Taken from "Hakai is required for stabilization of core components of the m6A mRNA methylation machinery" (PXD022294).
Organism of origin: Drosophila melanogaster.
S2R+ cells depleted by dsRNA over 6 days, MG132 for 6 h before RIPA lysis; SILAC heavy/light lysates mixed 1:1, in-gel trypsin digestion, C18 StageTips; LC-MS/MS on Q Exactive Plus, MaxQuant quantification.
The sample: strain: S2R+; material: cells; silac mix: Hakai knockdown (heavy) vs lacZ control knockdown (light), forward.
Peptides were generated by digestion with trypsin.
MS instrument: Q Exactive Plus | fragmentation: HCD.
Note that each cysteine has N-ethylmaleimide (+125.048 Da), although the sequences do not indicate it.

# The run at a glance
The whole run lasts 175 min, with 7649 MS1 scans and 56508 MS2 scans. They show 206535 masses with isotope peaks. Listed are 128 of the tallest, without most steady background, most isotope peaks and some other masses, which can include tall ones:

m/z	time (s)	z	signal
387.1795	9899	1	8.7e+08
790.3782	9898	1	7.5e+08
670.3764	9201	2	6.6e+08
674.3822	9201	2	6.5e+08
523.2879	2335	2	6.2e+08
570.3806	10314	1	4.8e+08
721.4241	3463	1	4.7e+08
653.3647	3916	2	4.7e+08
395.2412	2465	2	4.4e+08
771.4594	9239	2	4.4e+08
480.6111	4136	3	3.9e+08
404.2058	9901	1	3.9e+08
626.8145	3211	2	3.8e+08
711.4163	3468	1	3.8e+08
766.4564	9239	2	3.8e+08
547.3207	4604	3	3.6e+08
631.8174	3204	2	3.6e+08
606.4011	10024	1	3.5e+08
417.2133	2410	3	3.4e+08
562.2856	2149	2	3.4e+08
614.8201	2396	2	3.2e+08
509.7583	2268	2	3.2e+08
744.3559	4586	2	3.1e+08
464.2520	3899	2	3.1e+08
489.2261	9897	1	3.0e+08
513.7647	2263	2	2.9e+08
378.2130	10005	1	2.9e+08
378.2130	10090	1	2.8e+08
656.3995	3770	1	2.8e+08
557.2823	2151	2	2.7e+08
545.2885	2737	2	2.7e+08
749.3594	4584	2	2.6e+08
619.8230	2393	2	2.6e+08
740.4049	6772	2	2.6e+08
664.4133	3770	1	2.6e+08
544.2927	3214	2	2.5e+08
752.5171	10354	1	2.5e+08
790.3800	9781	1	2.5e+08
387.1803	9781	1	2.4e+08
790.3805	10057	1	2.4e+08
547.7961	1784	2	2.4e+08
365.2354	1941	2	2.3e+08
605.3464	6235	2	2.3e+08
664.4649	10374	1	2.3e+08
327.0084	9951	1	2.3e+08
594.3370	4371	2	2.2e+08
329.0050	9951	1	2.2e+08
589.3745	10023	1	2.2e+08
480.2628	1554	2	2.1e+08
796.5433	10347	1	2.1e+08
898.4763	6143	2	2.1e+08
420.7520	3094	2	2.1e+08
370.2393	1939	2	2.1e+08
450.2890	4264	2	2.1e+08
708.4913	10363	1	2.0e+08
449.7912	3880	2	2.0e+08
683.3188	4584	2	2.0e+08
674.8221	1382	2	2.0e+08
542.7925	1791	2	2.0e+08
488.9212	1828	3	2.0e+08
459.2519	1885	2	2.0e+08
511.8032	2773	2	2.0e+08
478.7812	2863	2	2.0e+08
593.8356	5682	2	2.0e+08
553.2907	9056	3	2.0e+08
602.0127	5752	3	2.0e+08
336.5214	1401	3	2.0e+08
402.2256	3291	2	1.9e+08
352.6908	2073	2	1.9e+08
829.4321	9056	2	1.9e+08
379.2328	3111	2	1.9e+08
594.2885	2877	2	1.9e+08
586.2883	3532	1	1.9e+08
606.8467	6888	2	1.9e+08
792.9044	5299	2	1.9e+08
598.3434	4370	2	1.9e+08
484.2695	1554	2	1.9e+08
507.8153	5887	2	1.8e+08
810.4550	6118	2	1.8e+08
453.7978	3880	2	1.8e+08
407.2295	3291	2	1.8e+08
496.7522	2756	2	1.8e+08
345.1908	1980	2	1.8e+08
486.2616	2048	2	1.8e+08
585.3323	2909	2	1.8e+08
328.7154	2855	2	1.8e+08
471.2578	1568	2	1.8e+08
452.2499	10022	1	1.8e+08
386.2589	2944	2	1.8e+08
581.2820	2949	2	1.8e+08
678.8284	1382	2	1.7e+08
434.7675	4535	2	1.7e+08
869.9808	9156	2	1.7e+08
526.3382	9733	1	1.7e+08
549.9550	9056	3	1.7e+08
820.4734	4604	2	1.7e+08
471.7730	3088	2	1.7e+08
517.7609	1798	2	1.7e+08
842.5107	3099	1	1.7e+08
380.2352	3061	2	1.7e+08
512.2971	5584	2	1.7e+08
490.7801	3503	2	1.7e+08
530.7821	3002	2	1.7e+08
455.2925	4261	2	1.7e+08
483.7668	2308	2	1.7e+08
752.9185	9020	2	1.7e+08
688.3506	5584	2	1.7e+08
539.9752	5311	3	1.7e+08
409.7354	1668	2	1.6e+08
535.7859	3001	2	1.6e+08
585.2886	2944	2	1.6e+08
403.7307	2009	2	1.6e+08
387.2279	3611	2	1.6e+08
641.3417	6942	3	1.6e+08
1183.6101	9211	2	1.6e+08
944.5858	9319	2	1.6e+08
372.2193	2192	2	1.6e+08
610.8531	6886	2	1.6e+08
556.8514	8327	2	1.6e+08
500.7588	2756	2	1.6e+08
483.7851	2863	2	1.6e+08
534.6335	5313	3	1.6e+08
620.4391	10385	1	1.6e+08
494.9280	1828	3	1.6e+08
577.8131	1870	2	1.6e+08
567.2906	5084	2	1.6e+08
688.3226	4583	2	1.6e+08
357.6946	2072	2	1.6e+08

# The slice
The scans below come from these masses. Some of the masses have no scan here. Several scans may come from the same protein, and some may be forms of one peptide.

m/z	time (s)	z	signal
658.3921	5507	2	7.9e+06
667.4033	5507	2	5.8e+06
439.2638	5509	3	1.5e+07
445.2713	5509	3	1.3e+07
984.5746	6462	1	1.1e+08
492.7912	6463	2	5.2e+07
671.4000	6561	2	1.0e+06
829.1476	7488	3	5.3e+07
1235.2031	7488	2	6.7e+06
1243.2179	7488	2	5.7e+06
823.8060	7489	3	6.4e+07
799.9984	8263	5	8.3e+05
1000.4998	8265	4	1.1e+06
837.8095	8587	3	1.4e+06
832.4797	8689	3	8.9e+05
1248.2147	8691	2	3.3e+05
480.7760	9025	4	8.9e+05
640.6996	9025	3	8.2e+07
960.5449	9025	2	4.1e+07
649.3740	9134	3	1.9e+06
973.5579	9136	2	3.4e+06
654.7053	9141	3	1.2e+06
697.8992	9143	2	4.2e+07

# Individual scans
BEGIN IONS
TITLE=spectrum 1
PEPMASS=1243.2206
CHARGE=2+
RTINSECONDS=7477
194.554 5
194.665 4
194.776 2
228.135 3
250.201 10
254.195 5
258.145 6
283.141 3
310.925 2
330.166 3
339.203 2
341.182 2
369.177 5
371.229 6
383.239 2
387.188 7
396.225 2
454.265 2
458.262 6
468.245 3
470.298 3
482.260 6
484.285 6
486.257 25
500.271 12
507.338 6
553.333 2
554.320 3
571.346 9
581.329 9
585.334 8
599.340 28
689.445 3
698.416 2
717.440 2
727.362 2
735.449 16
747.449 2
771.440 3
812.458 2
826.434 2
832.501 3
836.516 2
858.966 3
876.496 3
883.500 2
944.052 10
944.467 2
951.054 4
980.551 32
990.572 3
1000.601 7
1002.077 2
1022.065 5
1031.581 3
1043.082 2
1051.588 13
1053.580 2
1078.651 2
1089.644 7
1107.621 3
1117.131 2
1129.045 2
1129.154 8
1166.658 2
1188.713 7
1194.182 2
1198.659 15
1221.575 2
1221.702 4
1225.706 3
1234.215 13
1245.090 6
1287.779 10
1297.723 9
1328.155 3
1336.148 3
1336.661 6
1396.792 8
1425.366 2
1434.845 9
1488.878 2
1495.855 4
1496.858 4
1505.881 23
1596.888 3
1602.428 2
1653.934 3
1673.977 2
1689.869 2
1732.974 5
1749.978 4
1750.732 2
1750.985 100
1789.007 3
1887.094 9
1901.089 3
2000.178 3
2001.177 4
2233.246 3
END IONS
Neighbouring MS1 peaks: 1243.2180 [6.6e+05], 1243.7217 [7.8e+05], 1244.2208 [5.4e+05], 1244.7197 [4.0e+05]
Potential peptides:
1. VETGVLK(+8.01)PGTVVVFAPANITTEVK(+8.01) | 99%
Peak identities: internal-NI (228.135), internal-LK(+8.01) (250.201), y2 (254.195), internal-TGV (258.145), internal-PAN (283.141), b3 (330.166), b4-H2O (369.177), internal-TGVL (371.229), y3 (383.239), b4 (387.188), internal-PANI (396.225), internal-PGTVV (454.265), a5 (458.262), b5-H2O (468.245), y4 (484.285), b5 (486.257), internal-PGTVVV (553.333), a6 (571.346), b6-H2O (581.329), y5 (585.334), b6 (599.340), y6 (698.416), b7-H2O (717.440), b7 (735.449), y7 (812.458), b8 (832.501), y8 (883.500), y18²⁺ (944.052), b19²⁺ (951.054), y9 (980.551), b10 (990.572), y19²⁺ (1000.601), y10 (1051.588), b11 (1089.644), b22-H2O²⁺ (1107.621), y22²⁺ (1129.154), b12 (1188.713), y11 (1198.659), p-H2O²⁺ (1234.215), b13 (1287.779), y12 (1297.723), y13 (1396.792), b14 (1434.845), y14 (1495.855), y14+i (1496.858), b15 (1505.881), y16 (1653.934), b17 (1673.977), y17-H2O (1732.974), y17 (1750.985), y18 (1887.094), b19 (1901.089), y19 (2000.178), y19+i (2001.177)

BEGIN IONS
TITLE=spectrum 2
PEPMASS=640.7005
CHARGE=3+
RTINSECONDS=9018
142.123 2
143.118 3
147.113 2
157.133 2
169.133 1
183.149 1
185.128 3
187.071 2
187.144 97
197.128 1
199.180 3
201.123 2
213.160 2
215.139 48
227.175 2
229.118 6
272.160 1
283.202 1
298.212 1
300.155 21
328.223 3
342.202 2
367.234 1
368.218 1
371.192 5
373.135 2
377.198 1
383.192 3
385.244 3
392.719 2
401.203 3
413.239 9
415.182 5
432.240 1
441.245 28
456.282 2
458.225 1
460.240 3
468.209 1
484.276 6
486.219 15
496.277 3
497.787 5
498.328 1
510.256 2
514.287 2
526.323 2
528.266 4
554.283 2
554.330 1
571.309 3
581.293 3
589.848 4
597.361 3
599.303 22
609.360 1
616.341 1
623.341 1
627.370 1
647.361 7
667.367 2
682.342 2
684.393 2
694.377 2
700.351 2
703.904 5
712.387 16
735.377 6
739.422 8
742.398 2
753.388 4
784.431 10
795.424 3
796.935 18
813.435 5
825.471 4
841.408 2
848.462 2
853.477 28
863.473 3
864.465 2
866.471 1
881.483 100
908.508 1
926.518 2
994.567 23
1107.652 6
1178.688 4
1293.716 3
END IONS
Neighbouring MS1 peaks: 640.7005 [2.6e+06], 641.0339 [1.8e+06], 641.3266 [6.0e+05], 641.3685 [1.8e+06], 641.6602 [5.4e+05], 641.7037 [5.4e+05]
Potential peptides:
1. TLIDALDAILPPARPTDK | 99%
Peak identities: y1 (147.113), internal-AL-CO (157.133), internal-AL (185.128), internal-DA (187.071), a2 (187.144), b2-H2O (197.128), internal-LI-CO (199.180), internal-ID-CO (201.123), b2 (215.139), internal-LI (227.175), internal-ID (229.118), internal-AIL (298.212), internal-IDA (300.155), b3 (328.223), internal-LID (342.202), internal-ALDA (371.192), y7²⁺ (392.719), internal-LIDA (413.239), internal-DALD (415.182), y8-H2O²⁺ (432.240), y8²⁺ (441.245), y4 (460.240), b5-H2O (496.277), y9²⁺ (497.787), b5 (514.287), y10²⁺ (554.330), y11²⁺ (589.848), b6-H2O (609.360), y5 (616.341), b6 (627.370), y12²⁺ (647.361), y13²⁺ (703.904), y14²⁺ (739.422), b7 (742.398), y7 (784.431), b8-H2O (795.424), y15²⁺ (796.935), b8 (813.435), y16²⁺ (853.477), y8-H2O (863.473), y8-NH3 (864.465), y8 (881.483), b9-H2O (908.508), b9 (926.518), y9 (994.567), y10 (1107.652), y11 (1178.688), y12 (1293.716)

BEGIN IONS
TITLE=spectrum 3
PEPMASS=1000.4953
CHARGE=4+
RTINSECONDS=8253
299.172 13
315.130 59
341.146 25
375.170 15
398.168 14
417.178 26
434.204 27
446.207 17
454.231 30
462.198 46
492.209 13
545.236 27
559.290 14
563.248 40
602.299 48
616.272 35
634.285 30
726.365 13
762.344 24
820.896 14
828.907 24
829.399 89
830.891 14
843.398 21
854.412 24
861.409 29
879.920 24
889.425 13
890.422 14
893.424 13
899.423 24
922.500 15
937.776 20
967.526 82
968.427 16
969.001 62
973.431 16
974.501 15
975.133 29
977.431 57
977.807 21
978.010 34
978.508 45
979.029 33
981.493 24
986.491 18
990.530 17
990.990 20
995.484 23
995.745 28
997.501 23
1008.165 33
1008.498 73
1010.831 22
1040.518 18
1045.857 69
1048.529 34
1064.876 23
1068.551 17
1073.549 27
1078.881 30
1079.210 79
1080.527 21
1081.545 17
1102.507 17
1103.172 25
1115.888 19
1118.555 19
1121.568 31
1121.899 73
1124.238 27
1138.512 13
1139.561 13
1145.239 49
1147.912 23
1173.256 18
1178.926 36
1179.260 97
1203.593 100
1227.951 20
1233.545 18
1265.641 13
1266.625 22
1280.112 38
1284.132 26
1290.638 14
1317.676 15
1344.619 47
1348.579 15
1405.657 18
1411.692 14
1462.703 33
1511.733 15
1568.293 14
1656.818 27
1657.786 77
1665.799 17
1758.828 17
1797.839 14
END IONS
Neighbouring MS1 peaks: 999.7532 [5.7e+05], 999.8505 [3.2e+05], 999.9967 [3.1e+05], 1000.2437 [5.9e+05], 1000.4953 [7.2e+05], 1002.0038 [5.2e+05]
Potential peptides:
1. GAADFTAQVIVLN(+0.98)HPGQIANGYTPVLDCHTAHIACK with an M+2 precursor | 40%
2. GAADFTAQVIVLNHPGQIANGYTPVLDCHTAHIACK with an M+3 precursor | 40%
3. GAADFTAQVIVLNHPGQIAN(+0.98)GYTPVLDCHTAHIACK with an M+2 precursor | 10%
The extra dalton could be deamidation or an isotope peak.
Peak identities (top candidate): internal-AQV (299.172), b4 (315.130), y2 (375.170), a5 (434.204), y3 (446.207), b5 (462.198), b6-H2O (545.236), y4 (559.290), b6 (563.248), b7-H2O (616.272), b7 (634.285), b8 (762.344), y13-NH3²⁺ (820.896), y13²⁺ (829.399), b9-H2O (843.398), b9 (861.409), y14²⁺ (879.920), y23³⁺ (899.423), y24³⁺ (937.776), b10 (974.501), p-H2O⁴⁺ (995.484), p-NH3⁴⁺ (995.745), y26³⁺ (1008.498), b11 (1073.549), y28³⁺ (1079.210), y29³⁺ (1121.899), y31³⁺ (1179.260), y9 (1233.545), y33³⁺ (1266.625), y22²⁺ (1280.112), y10 (1348.579), y25²⁺ (1462.703), y13 (1657.786), y14 (1758.828)

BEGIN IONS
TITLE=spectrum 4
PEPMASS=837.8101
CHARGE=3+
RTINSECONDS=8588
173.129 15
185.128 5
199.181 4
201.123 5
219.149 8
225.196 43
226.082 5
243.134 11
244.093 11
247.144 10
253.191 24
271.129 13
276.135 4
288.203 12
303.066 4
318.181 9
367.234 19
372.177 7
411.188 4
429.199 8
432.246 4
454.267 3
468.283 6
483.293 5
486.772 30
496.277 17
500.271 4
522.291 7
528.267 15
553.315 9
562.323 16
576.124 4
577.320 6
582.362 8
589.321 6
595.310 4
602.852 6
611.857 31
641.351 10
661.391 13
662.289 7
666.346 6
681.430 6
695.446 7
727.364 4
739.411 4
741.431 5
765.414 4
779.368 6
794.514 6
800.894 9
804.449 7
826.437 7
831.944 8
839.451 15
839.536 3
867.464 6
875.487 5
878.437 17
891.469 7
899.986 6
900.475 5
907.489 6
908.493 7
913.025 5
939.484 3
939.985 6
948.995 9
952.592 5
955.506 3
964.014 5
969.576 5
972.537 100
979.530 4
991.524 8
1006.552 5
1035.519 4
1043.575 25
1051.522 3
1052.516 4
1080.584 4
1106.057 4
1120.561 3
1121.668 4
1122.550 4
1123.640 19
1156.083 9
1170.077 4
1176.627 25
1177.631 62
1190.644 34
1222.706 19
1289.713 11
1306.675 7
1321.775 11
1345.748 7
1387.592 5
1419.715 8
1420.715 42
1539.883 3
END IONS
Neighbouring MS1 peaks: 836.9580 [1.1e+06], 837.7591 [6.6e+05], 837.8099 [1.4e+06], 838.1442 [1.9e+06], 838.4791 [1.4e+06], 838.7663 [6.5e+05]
Potential peptides:
1. (+42.01)-VETGVLKPGTVVVFAPANITTEVK | 85%
2. other | 15%
Peak identities: internal-TV-CO (173.129), internal-TV (201.123), internal-VF-CO (219.149), a2 (243.134), internal-VF (247.144), b2 (271.129), internal-VFA (318.181), b3 (372.177), b4-H2O (411.188), b4 (429.199), internal-PGTVV (454.267), y9²⁺ (486.772), a5 (500.271), y10²⁺ (522.291), b5 (528.267), b11-H2O²⁺ (553.315), b11²⁺ (562.323), y5 (577.320), b12-H2O²⁺ (602.852), b12²⁺ (611.857), b6 (641.351), b13²⁺ (661.391), y7 (804.449), y8 (875.487), y9-NH3 (955.506), y9 (972.537), b10-H2O (1006.552), y10 (1043.575), b11 (1123.640), y11 (1190.644), b12 (1222.706), y12 (1289.713), b13 (1321.775), b15 (1539.883)

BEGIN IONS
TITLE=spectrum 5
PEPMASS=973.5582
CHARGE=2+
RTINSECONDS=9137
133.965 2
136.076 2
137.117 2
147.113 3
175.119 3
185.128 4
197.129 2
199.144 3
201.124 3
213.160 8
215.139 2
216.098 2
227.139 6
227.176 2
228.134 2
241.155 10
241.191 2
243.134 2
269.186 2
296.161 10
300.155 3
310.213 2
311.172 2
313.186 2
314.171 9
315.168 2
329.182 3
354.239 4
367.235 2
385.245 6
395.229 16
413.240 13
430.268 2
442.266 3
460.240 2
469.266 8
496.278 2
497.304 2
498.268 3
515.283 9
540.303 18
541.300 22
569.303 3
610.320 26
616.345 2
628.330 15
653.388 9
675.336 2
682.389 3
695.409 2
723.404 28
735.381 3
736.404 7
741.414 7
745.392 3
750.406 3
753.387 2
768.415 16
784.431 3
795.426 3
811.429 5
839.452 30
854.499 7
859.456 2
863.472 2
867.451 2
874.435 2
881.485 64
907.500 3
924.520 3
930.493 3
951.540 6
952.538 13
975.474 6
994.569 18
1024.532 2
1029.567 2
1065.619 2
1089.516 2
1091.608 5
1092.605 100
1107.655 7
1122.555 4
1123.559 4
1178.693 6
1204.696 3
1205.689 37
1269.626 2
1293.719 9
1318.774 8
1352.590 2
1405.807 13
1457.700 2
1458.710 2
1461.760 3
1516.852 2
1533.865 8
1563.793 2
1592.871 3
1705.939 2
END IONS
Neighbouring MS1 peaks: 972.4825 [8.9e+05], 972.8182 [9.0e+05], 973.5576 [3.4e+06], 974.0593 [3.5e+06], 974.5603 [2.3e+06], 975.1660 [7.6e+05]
Against scan 2, the neutral mass is about 26.02 Da heavier. The peaks in common include that scan's y4, y5, y7, y8, y9, y10, y11 and y12. Shifted by that mass: scan 2's b2 to 241.155, b3 to 354.239, b5 to 540.303, b6 to 653.388, b7 to 768.415.
Potential peptides:
1. (+26.02)-TLIDALDAILPPARPTDK | 90%
Peak identities: y1 (147.113), a2 (213.160), b2 (241.155), internal-IDA (300.155), b3 (354.239), internal-LIDA (413.240), y4 (460.240), b4 (469.266), b5 (540.303), y5 (616.345), b6 (653.388), b7-H2O (750.406), b7 (768.415), y7 (784.431), b8 (839.452), y8-H2O (863.472), y8 (881.485), b9 (952.538), y9 (994.569), b10 (1065.619), y10 (1107.655), y11 (1178.693), y12 (1293.719), y15 (1592.871), y16 (1705.939)

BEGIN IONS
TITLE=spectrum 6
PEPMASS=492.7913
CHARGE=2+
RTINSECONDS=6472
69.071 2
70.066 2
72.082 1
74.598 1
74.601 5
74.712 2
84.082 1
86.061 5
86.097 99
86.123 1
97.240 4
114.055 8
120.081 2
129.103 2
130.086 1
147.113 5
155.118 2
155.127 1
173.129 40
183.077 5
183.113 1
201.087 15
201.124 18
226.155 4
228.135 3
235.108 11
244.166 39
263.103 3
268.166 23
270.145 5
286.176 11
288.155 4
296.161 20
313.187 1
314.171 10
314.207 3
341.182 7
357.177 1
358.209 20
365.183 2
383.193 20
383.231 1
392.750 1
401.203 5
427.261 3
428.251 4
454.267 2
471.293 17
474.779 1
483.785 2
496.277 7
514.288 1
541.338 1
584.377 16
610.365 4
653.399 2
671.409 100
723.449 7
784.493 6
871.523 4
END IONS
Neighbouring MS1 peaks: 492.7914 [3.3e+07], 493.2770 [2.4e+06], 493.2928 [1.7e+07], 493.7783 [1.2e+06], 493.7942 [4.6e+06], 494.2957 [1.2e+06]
Potential peptides:
1. (+42.01)-ASISLLNPK | 99%
Peak identities: immonium P (70.066), immonium K-NH3 (84.082), a1 (86.061), immonium L/I (86.097), b1 (114.055), y1-H2O (129.103), y1-NH3 (130.086), y1 (147.113), internal-SI-CO (173.129), b2-H2O (183.077), internal-SI-H2O (183.113), b2 (201.087), internal-SI (201.124), y2-H2O (226.155), internal-LN (228.135), y2 (244.166), internal-SIS-H2O (270.145), a3 (286.176), internal-SIS (288.155), b3-H2O (296.161), b3 (314.171), internal-ISL (314.207), y3-NH3 (341.182), y3 (358.209), b4-H2O (383.193), y7²⁺ (392.750), b4 (401.203), y8-H2O²⁺ (427.261), internal-SLLN (428.251), y4-NH3 (454.267), y4 (471.293), p-H2O²⁺ (483.785), b5-H2O (496.277), b5 (514.288), y5 (584.377), y6-H2O (653.399), y6 (671.409), y7 (784.493), y8 (871.523)

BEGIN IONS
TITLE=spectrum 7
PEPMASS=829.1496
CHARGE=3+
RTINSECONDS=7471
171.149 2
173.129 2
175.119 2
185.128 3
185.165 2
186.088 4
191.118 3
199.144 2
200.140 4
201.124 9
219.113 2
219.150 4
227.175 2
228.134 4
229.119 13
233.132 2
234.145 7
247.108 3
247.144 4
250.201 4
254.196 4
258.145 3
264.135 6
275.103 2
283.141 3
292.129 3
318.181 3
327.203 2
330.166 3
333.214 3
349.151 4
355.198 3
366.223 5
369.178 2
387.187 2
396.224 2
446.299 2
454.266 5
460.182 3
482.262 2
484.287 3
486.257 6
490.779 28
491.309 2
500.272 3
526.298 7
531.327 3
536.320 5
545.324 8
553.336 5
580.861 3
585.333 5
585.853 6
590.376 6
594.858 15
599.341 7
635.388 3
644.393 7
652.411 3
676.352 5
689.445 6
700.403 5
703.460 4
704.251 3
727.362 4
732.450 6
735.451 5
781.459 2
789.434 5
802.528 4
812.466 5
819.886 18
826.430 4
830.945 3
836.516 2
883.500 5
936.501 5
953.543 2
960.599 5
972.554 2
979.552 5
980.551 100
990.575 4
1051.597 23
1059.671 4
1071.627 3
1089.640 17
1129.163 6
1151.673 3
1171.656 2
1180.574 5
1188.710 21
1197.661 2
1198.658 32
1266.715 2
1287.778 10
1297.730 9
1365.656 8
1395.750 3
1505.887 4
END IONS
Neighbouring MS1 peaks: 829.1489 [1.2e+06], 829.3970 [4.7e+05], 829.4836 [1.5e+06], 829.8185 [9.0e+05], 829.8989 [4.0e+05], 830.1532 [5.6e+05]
Same neutral mass as scan 1, in a different charge state and at about the same time. Shared peaks include that scan's y5, y7, y8, y9, y10, y11, y12 and y22²⁺.
Potential peptides:
1. VETGVLK(+8.01)PGTVVVFAPANITTEVK(+8.01) | 99%
Peak identities: internal-VV-CO (171.149), internal-AN (186.088), internal-FA-CO (191.118), internal-VV (199.144), internal-NI-CO (200.140), a2 (201.124), internal-FA (219.113), internal-VF-CO (219.150), internal-NI (228.134), b2 (229.119), internal-VF (247.144), internal-LK(+8.01) (250.201), y2 (254.196), internal-TGV (258.145), internal-PAN (283.141), internal-VFA (318.181), b3 (330.166), internal-PGTV (355.198), b4-H2O (369.178), b4 (387.187), internal-PANI (396.224), internal-PGTVV (454.266), y9-NH3²⁺ (482.262), y4 (484.287), b5 (486.257), y9²⁺ (490.779), y10²⁺ (526.298), b11-H2O²⁺ (536.320), b11²⁺ (545.324), internal-PGTVVV (553.336), y5 (585.333), b12-H2O²⁺ (585.853), b12²⁺ (594.858), b6 (599.341), b13-H2O²⁺ (635.388), b13²⁺ (644.393), b7 (735.451), y7 (812.466), y8 (883.500), b10-H2O (972.554), y9 (980.551), b10 (990.575), y10 (1051.597), b11-H2O (1071.627), b11 (1089.640), y22²⁺ (1129.163), b12 (1188.710), y11 (1198.658), b13 (1287.778), y12 (1297.730), b15 (1505.887)

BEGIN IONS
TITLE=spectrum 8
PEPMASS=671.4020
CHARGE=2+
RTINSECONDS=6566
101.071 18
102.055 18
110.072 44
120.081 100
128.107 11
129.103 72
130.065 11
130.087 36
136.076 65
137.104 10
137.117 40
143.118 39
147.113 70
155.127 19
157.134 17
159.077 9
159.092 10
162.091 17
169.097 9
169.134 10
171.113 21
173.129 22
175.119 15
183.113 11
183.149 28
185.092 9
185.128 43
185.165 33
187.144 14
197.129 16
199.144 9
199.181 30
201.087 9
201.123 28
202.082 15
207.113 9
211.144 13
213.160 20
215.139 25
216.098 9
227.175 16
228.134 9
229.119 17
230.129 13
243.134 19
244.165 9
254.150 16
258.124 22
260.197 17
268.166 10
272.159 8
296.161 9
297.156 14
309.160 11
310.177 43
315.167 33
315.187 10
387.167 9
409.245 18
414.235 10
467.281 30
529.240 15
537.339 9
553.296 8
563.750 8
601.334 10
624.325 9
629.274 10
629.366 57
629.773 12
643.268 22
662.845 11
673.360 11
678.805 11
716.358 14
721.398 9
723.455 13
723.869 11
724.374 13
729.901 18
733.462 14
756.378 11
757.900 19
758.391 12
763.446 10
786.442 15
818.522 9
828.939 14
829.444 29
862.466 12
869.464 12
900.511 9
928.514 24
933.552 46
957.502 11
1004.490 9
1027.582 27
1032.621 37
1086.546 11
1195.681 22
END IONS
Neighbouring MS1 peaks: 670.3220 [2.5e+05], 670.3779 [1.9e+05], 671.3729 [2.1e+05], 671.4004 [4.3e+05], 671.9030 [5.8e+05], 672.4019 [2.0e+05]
Potential peptides: unidentified

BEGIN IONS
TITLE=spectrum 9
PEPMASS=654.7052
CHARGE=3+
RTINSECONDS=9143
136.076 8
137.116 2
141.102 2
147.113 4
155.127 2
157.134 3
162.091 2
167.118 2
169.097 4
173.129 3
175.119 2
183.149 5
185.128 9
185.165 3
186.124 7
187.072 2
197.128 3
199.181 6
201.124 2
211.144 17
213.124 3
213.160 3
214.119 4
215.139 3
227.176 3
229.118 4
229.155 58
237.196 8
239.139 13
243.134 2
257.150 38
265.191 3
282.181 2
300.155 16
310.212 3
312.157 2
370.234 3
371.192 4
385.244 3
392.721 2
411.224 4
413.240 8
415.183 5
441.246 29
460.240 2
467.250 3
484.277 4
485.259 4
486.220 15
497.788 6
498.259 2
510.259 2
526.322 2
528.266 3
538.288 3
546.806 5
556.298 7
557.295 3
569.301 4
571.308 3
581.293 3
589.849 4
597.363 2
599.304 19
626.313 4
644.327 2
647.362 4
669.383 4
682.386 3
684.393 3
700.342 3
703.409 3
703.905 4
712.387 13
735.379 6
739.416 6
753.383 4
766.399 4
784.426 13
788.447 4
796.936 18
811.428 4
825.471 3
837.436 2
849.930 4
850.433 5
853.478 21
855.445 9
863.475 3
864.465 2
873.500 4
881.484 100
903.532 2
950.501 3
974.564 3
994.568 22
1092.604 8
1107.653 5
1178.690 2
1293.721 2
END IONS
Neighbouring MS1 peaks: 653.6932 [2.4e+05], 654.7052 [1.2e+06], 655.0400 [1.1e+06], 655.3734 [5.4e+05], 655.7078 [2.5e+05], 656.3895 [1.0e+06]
Compared with scan 2, the neutral mass is about 42.01 Da heavier. The peaks in common include scan 2's y10, y11²⁺, y12, y12²⁺, y13²⁺, y14²⁺, y15²⁺ and y16²⁺. Shifted by that mass: that scan's b2 to 257.150, b3 to 370.234, b5 to 556.298, b6 to 669.383, b8 to 855.445.
Potential peptides:
1. (+42.01)-TLIDALDAILPPARPTDK | 85%
2. other | 15%
Peak identities: internal-PA-CO (141.102), y1 (147.113), internal-AL-CO (157.134), internal-PA (169.097), internal-LP-CO (183.149), internal-AL (185.128), internal-DA (187.072), internal-LI-CO (199.181), internal-ID-CO (201.124), internal-LP (211.144), internal-LI (227.176), internal-ID (229.118), a2 (229.155), b2-H2O (239.139), b2 (257.150), internal-IDA (300.155), b3 (370.234), internal-ALDA (371.192), y7²⁺ (392.721), internal-LIDA (413.240), internal-DALD (415.183), y8²⁺ (441.246), y4 (460.240), b4-H2O (467.250), b4 (485.259), y9²⁺ (497.788), b5-H2O (538.288), b5 (556.298), y11²⁺ (589.849), y12²⁺ (647.362), b6 (669.383), y13²⁺ (703.905), y14²⁺ (739.416), b7-H2O (766.399), y7 (784.426), y15²⁺ (796.936), b8-H2O (837.436), y16²⁺ (853.478), b8 (855.445), y8-H2O (863.475), y8-NH3 (864.465), y8 (881.484), y9 (994.568), y10 (1107.653), y12 (1293.721)

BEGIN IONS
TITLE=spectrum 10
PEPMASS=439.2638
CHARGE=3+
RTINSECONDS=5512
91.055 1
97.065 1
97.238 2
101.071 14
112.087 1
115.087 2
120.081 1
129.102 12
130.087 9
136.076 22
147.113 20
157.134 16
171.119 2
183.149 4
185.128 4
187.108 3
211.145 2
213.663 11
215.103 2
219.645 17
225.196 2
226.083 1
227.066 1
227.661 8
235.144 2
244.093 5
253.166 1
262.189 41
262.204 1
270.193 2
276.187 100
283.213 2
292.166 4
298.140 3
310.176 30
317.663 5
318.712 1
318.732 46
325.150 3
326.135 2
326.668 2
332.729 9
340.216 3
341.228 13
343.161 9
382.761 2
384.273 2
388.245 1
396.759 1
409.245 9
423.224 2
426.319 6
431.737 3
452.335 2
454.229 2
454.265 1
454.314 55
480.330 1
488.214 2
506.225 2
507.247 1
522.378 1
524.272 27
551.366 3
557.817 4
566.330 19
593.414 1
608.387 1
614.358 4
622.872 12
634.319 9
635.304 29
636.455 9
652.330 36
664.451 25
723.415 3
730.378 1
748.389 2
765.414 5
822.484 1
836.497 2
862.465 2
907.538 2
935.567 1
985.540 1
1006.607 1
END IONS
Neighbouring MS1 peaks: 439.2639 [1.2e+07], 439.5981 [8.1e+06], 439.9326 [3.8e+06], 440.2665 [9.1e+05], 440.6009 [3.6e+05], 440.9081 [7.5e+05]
Potential peptides:
1. ALRLPLQDVYK | 99%
Peak identities: immonium Q (101.071), immonium R-NH3 (112.087), y1-H2O (129.102), y1-NH3 (130.087), immonium Y (136.076), y1 (147.113), a2 (157.134), b3²⁺ (171.119), internal-LP-CO (183.149), b2 (185.128), internal-DV-CO (187.108), internal-LP (211.145), internal-DV (215.103), b4²⁺ (227.661), internal-QD (244.093), internal-LR (270.193), b5²⁺ (276.187), y2-H2O (292.166), y2 (310.176), y5-H2O²⁺ (317.663), y5²⁺ (326.668), b6²⁺ (332.729), b3 (341.228), internal-QDV (343.161), b7-NH3²⁺ (388.245), b7²⁺ (396.759), y3 (409.245), y7-NH3²⁺ (423.224), a4 (426.319), y7²⁺ (431.737), internal-PLQD (454.229), b4 (454.314), internal-LRLP (480.330), internal-QDVY (506.225), y4-NH3 (507.247), y4 (524.272), b5 (551.366), y9-NH3²⁺ (557.817), y9²⁺ (566.330), y10-NH3²⁺ (614.358), y10²⁺ (622.872), y5-H2O (634.319), y5-NH3 (635.304), a6 (636.455), y5 (652.330), b6 (664.451), y6-NH3 (748.389), y6 (765.414), y7 (862.465), b8 (907.538), b9 (1006.607)

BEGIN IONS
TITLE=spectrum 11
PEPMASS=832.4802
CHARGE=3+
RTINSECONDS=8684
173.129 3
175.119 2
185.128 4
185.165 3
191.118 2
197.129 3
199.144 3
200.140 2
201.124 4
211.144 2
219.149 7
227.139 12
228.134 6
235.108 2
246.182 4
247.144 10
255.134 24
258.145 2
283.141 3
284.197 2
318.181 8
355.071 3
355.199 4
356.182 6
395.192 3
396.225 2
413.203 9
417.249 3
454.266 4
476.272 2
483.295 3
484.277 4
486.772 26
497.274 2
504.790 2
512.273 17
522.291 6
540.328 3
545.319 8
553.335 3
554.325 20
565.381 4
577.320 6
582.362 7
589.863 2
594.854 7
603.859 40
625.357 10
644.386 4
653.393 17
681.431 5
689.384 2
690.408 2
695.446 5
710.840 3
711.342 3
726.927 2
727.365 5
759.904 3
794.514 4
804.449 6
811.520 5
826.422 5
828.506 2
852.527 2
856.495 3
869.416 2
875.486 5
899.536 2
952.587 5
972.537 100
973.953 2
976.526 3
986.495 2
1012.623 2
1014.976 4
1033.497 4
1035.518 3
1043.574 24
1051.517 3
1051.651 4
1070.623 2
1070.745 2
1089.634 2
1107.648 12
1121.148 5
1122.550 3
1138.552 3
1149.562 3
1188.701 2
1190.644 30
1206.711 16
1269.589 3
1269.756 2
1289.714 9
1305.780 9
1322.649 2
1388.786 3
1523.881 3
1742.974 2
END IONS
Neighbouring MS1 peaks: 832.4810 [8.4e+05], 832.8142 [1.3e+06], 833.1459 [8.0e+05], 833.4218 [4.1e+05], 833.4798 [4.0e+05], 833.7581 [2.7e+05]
Against scan 4, this peptide measures about 15.99 Da lighter. Recurring here: scan 4's y7, y8, y9, y9²⁺, y10, y10²⁺, y11 and y12. Moved by the same mass: that scan's b2 to 255.134, b3 to 356.182, b4 to 413.203, b5 to 512.273, b6 to 625.357.
Potential peptides:
1. (+26.02)-VETGVLKPGTVVVFAPANITTEVK | 85%
2. other | 15%
Peak identities: internal-TV-CO (173.129), internal-VV (199.144), internal-NI-CO (200.140), internal-TV (201.124), internal-VF-CO (219.149), a2 (227.139), internal-NI (228.134), y2 (246.182), internal-VF (247.144), b2 (255.134), internal-TGV (258.145), internal-PAN (283.141), internal-VFA (318.181), internal-PGTV (355.199), b3 (356.182), b4-H2O (395.192), internal-PANI (396.225), b4 (413.203), internal-VVFA (417.249), b9²⁺ (454.266), y4 (476.272), a5 (484.277), y9²⁺ (486.772), internal-PANIT (497.274), b10²⁺ (504.790), b5 (512.273), y10²⁺ (522.291), b11-H2O²⁺ (545.319), internal-PGTVVV (553.335), b11²⁺ (554.325), y5 (577.320), b12-H2O²⁺ (594.854), b12²⁺ (603.859), b6 (625.357), b13-H2O²⁺ (644.386), b13²⁺ (653.393), y6 (690.408), b14²⁺ (726.927), y7 (804.449), y8 (875.486), y9 (972.537), y10 (1043.574), y21²⁺ (1070.623), b11-H2O (1089.634), b11 (1107.648), y22²⁺ (1121.148), b12-H2O (1188.701), y11 (1190.644), b12 (1206.711), y12 (1289.714), b13 (1305.780), y13 (1388.786), b15 (1523.881), y17 (1742.974)

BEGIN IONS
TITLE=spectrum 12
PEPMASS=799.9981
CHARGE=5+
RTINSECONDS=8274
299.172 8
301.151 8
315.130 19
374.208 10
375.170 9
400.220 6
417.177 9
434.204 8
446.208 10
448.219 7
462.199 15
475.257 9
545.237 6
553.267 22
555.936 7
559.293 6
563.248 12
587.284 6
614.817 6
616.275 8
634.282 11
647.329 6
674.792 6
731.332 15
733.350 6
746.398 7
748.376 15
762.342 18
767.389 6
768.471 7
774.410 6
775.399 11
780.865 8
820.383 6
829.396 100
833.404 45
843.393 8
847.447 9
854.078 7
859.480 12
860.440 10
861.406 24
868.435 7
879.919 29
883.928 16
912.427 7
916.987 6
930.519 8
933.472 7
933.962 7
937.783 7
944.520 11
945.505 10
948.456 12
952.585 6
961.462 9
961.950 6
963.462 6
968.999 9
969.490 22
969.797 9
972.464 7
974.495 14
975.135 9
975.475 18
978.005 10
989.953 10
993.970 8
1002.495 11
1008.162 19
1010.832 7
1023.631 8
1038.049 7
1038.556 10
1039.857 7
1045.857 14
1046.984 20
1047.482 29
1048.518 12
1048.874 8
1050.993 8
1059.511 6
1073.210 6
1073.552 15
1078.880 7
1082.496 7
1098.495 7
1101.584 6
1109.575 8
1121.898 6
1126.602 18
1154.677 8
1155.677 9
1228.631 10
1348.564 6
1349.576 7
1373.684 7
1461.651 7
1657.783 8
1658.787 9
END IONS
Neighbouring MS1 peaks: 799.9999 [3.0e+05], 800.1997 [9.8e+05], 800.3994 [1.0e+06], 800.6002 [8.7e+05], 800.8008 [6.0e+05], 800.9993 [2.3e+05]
Potential peptides:
1. GAADFTAQVIVLNHPGQIANGYTPVLDCHTAHIACK | 99%
Peak identities: internal-AQV (299.172), internal-TAQ (301.151), b4 (315.130), y2 (375.170), internal-TAQV (400.220), a5 (434.204), y3 (446.208), internal-FTAQ (448.219), b5 (462.199), b6-H2O (545.237), y13³⁺ (553.267), y4 (559.293), b6 (563.248), b7-H2O (616.275), b7 (634.282), y10²⁺ (674.792), y11²⁺ (731.332), b8 (762.342), y6 (767.389), y12²⁺ (780.865), y13-H2O²⁺ (820.383), y13²⁺ (829.396), b9-H2O (843.393), b17²⁺ (860.440), b9 (861.406), y7 (868.435), y14²⁺ (879.919), b18²⁺ (916.987), y15²⁺ (961.462), b10 (974.495), y25³⁺ (975.135), y25³⁺+i (975.475), y16²⁺ (989.953), y26³⁺ (1008.162), b21²⁺ (1038.049), b21²⁺+i (1038.556), y27³⁺ (1045.857), y17²⁺ (1046.984), y17²⁺+i (1047.482), b11 (1073.552), y28³⁺ (1078.880), y18²⁺ (1082.496), y10 (1348.564), y10+i (1349.576), b27-NH3²⁺ (1373.684), y11 (1461.651), y13 (1657.783), y13+i (1658.787)

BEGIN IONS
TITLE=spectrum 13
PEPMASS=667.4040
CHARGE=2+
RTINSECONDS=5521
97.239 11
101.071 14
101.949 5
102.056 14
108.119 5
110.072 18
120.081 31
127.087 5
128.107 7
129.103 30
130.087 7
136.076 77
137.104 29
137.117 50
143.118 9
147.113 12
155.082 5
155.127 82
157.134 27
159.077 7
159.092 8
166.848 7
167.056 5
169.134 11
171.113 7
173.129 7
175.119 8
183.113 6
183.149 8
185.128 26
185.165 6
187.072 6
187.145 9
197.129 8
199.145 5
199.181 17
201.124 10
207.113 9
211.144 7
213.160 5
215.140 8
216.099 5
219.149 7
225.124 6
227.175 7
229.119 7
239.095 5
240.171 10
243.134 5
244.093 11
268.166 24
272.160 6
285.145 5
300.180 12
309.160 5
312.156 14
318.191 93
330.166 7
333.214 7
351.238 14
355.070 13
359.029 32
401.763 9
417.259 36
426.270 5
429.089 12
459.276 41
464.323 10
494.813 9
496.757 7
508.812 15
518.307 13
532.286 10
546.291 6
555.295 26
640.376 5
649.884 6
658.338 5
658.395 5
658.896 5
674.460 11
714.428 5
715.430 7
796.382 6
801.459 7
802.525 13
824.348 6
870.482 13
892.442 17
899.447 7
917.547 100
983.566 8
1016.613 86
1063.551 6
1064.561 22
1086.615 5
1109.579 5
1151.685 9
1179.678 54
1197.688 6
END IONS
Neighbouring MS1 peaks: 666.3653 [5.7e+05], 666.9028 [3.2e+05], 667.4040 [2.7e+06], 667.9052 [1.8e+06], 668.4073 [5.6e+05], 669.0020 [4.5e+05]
Potential peptides:
1. ALR(+10.01)LPLQDVYK(+8.01) | 99%
Peak identities: immonium Q (101.071), immonium Y (136.076), y1-H2O (137.117), y1 (155.127), a2 (157.134), internal-LP-CO (183.149), b2 (185.128), internal-LP (211.144), internal-QD-CO (216.099), internal-QD (244.093), y2-H2O (300.180), y2 (318.191), b3 (351.238), b7²⁺ (401.763), y3 (417.259), b8²⁺ (459.276), b4 (464.323), b9²⁺ (508.812), y4 (532.286), p-H2O²⁺ (658.395), p-NH3²⁺ (658.896), b6 (674.460), b7 (802.525), y7 (870.482), b8 (917.547), y8 (983.566), b9 (1016.613), a10 (1151.685), b10 (1179.678)

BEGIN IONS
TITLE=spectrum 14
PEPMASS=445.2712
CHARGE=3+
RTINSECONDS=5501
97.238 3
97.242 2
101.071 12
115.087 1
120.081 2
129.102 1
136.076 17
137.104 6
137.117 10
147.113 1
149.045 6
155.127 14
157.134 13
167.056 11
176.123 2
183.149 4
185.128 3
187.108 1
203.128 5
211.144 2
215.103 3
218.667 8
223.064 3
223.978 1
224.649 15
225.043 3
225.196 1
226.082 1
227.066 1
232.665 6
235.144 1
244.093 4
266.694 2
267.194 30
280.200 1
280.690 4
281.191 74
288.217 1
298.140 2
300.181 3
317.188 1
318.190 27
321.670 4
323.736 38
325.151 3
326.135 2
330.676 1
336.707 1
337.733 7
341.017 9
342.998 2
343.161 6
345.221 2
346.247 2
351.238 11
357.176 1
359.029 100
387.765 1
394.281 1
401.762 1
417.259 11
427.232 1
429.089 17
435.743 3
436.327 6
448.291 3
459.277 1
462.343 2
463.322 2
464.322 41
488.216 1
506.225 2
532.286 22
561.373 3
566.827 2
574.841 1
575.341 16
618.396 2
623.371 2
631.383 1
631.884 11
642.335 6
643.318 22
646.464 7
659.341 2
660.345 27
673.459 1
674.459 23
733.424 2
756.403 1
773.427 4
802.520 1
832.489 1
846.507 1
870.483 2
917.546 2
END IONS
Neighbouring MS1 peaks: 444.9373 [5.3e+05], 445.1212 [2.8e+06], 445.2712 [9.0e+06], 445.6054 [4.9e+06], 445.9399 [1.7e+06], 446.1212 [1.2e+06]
The same neutral mass as scan 13, at another charge and at about the same time. Shared peaks include that scan's b7²⁺, b8, b8²⁺, y1, y2, y3, y4 and y7.
Potential peptides:
1. ALR(+10.01)LPLQDVYK(+8.01) | 99%
Peak identities: immonium Q (101.071), immonium Y (136.076), y1-H2O (137.117), y1 (155.127), a2 (157.134), b3²⁺ (176.123), internal-LP-CO (183.149), b2 (185.128), internal-DV-CO (187.108), internal-LP (211.144), internal-DV (215.103), b4²⁺ (232.665), internal-QD (244.093), internal-LR(+10.01) (280.200), b5²⁺ (281.191), y2-H2O (300.181), y2 (318.190), y5-H2O²⁺ (321.670), y5²⁺ (330.676), b6²⁺ (337.733), internal-QDV (343.161), b3 (351.238), internal-LQD (357.176), b7²⁺ (401.762), y3 (417.259), y7-NH3²⁺ (427.232), y7²⁺ (435.743), a4 (436.327), b8²⁺ (459.277), b4 (464.322), internal-QDVY (506.225), y4 (532.286), b5 (561.373), y9-NH3²⁺ (566.827), y9²⁺ (575.341), y10-NH3²⁺ (623.371), y10²⁺ (631.884), y5-H2O (642.335), y5-NH3 (643.318), a6 (646.464), y5 (660.345), b6 (674.459), y6-NH3 (756.403), y6 (773.427), b7 (802.520), y7 (870.483), b8 (917.546)

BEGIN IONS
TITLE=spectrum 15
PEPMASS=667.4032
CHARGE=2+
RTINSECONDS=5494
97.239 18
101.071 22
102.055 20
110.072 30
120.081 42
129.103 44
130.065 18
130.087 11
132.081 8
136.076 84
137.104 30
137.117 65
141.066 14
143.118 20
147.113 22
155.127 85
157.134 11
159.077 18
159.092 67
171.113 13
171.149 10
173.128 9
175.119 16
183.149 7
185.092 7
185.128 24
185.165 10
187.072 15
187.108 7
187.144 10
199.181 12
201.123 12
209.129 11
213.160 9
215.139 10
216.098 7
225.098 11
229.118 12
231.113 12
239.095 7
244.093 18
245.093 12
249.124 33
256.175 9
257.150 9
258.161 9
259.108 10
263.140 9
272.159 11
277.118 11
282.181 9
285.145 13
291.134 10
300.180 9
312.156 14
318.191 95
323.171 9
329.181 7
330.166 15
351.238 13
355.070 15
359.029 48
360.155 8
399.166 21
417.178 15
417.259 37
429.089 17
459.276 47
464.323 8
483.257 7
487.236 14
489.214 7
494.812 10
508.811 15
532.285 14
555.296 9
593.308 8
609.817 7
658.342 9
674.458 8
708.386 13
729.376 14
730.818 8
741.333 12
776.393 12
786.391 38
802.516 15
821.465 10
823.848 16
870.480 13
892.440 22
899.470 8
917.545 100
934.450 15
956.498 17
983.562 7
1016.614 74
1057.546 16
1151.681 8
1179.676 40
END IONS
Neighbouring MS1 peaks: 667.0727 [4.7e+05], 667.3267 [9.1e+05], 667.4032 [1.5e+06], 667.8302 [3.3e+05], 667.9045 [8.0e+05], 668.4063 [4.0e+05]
The same neutral mass as scan 14, in a different charge state and at about the same time. The peaks in common include that scan's b7, b8, b8²⁺, y1, y2, y3, y4 and y7.
Potential peptides:
1. ALR(+10.01)LPLQDVYK(+8.01) | 99%
Peak identities: immonium Q (101.071), immonium Y (136.076), y1-H2O (137.117), y1 (155.127), a2 (157.134), b2 (185.128), y2-H2O (300.180), y2 (318.191), b3 (351.238), y3 (417.259), b8²⁺ (459.276), b4 (464.323), b9²⁺ (508.811), y4 (532.285), b6 (674.458), b7 (802.516), y7 (870.480), b8 (917.545), y8 (983.562), b9 (1016.614), a10 (1151.681), b10 (1179.676)

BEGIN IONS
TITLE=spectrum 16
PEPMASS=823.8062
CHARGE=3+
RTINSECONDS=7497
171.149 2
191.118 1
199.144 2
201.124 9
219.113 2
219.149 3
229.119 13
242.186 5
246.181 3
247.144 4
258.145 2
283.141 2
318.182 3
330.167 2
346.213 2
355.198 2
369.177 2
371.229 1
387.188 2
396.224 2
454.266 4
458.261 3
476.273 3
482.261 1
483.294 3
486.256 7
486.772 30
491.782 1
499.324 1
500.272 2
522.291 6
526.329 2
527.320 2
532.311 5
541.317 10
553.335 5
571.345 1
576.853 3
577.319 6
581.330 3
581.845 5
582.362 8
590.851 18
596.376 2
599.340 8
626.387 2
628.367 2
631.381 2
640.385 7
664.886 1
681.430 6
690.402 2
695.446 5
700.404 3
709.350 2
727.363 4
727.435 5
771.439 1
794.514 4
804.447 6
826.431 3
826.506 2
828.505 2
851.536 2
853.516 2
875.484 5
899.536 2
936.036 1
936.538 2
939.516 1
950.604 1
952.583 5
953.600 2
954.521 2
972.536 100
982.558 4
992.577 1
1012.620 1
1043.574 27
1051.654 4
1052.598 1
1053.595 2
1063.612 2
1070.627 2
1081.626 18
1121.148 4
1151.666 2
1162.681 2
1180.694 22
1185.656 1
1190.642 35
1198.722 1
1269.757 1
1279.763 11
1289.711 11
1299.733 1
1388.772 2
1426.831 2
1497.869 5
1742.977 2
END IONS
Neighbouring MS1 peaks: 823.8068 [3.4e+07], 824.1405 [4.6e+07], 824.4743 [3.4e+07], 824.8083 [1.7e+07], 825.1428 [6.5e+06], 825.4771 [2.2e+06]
Relative to scan 1, the neutral mass is about 16.03 Da lighter. The peaks in common include scan 1's b3, b4, b5 and b6. Shifted by that mass, divided by the ion's charge: that scan's y18²⁺ to 936.036, y19²⁺ to 992.577, y22²⁺ to 1121.148.
Potential peptides:
1. VETGVLKPGTVVVFAPANITTEVK | 99%
Peak identities: internal-VV-CO (171.149), internal-FA-CO (191.118), internal-VV (199.144), a2 (201.124), internal-FA (219.113), internal-VF-CO (219.149), b2 (229.119), internal-LK (242.186), y2 (246.181), internal-VF (247.144), internal-TGV (258.145), internal-PAN (283.141), internal-VFA (318.182), b3 (330.167), internal-VVF (346.213), internal-PGTV (355.198), b4-H2O (369.177), internal-TGVL (371.229), b4 (387.188), internal-PANI (396.224), internal-PGTVV (454.266), y4-H2O (458.261), y4 (476.273), b5 (486.256), y9²⁺ (486.772), b10²⁺ (491.782), y10²⁺ (522.291), b11-H2O²⁺ (532.311), b11²⁺ (541.317), internal-PGTVVV (553.335), a6 (571.345), y5 (577.319), b6-H2O (581.330), b12-H2O²⁺ (581.845), b12²⁺ (590.851), b6 (599.340), b13-H2O²⁺ (631.381), b13²⁺ (640.385), y6 (690.402), b7 (727.435), y7 (804.447), y8 (875.484), y18²⁺ (936.036), y18²⁺+i (936.538), y9-H2O (954.521), y9 (972.536), b10 (982.558), y19²⁺ (992.577), y10 (1043.574), b11-H2O (1063.612), y21²⁺ (1070.627), b11 (1081.626), y22²⁺ (1121.148), b12-H2O (1162.681), b12 (1180.694), y11 (1190.642), b13 (1279.763), y12 (1289.711), y13 (1388.772), b14 (1426.831), b15 (1497.869), y17 (1742.977)

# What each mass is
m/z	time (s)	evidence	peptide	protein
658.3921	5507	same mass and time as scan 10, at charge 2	ALRLPLQDVYK	eEF1alpha1
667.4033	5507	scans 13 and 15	ALR(+10.01)LPLQDVYK(+8.01)	eEF1alpha1
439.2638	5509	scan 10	ALRLPLQDVYK	eEF1alpha1
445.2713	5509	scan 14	ALR(+10.01)LPLQDVYK(+8.01)	eEF1alpha1
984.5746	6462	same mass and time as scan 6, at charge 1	(+42.01)-ASISLLNPK	CCT6
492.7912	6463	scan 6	(+42.01)-ASISLLNPK	CCT6
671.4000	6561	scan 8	unknown	-
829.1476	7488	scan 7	VETGVLK(+8.01)PGTVVVFAPANITTEVK(+8.01)	eEF1alpha1
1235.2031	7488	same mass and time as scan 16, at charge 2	VETGVLKPGTVVVFAPANITTEVK	eEF1alpha1
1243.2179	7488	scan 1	VETGVLK(+8.01)PGTVVVFAPANITTEVK(+8.01)	eEF1alpha1
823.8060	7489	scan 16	VETGVLKPGTVVVFAPANITTEVK	eEF1alpha1
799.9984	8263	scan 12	GAADFTAQVIVLNHPGQIANGYTPVLDCHTAHIACK	eEF1alpha1 (or a close relative)
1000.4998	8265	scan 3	GAADFTAQVIVLN(+0.98)HPGQIANGYTPVLDCHTAHIACK with an M+2 precursor (uncertain)	eEF1alpha1 (or a close relative)
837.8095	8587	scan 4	(+42.01)-VETGVLKPGTVVVFAPANITTEVK	eEF1alpha1
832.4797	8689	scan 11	(+26.02)-VETGVLKPGTVVVFAPANITTEVK	eEF1alpha1
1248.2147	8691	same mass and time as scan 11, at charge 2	(+26.02)-VETGVLKPGTVVVFAPANITTEVK	eEF1alpha1
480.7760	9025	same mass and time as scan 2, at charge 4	TLIDALDAILPPARPTDK	eEF1alpha1
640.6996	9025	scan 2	TLIDALDAILPPARPTDK	eEF1alpha1
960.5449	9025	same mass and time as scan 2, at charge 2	TLIDALDAILPPARPTDK	eEF1alpha1
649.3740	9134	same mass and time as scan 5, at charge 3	(+26.02)-TLIDALDAILPPARPTDK	eEF1alpha1
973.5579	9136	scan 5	(+26.02)-TLIDALDAILPPARPTDK	eEF1alpha1
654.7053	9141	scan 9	(+42.01)-TLIDALDAILPPARPTDK	eEF1alpha1
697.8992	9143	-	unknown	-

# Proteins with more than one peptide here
- Scans 1, 2, 3, 4, 5, 7, 9, 10, 11, 12, 13, 14, 15 and 16: 4 peptides of Elongation factor 1-alpha 1 (eEF1alpha1, P08736). These scans cover residues 227-255, 267-290 and 336-371 of its 463 residues. 1 of the peptides could also come from a close relative.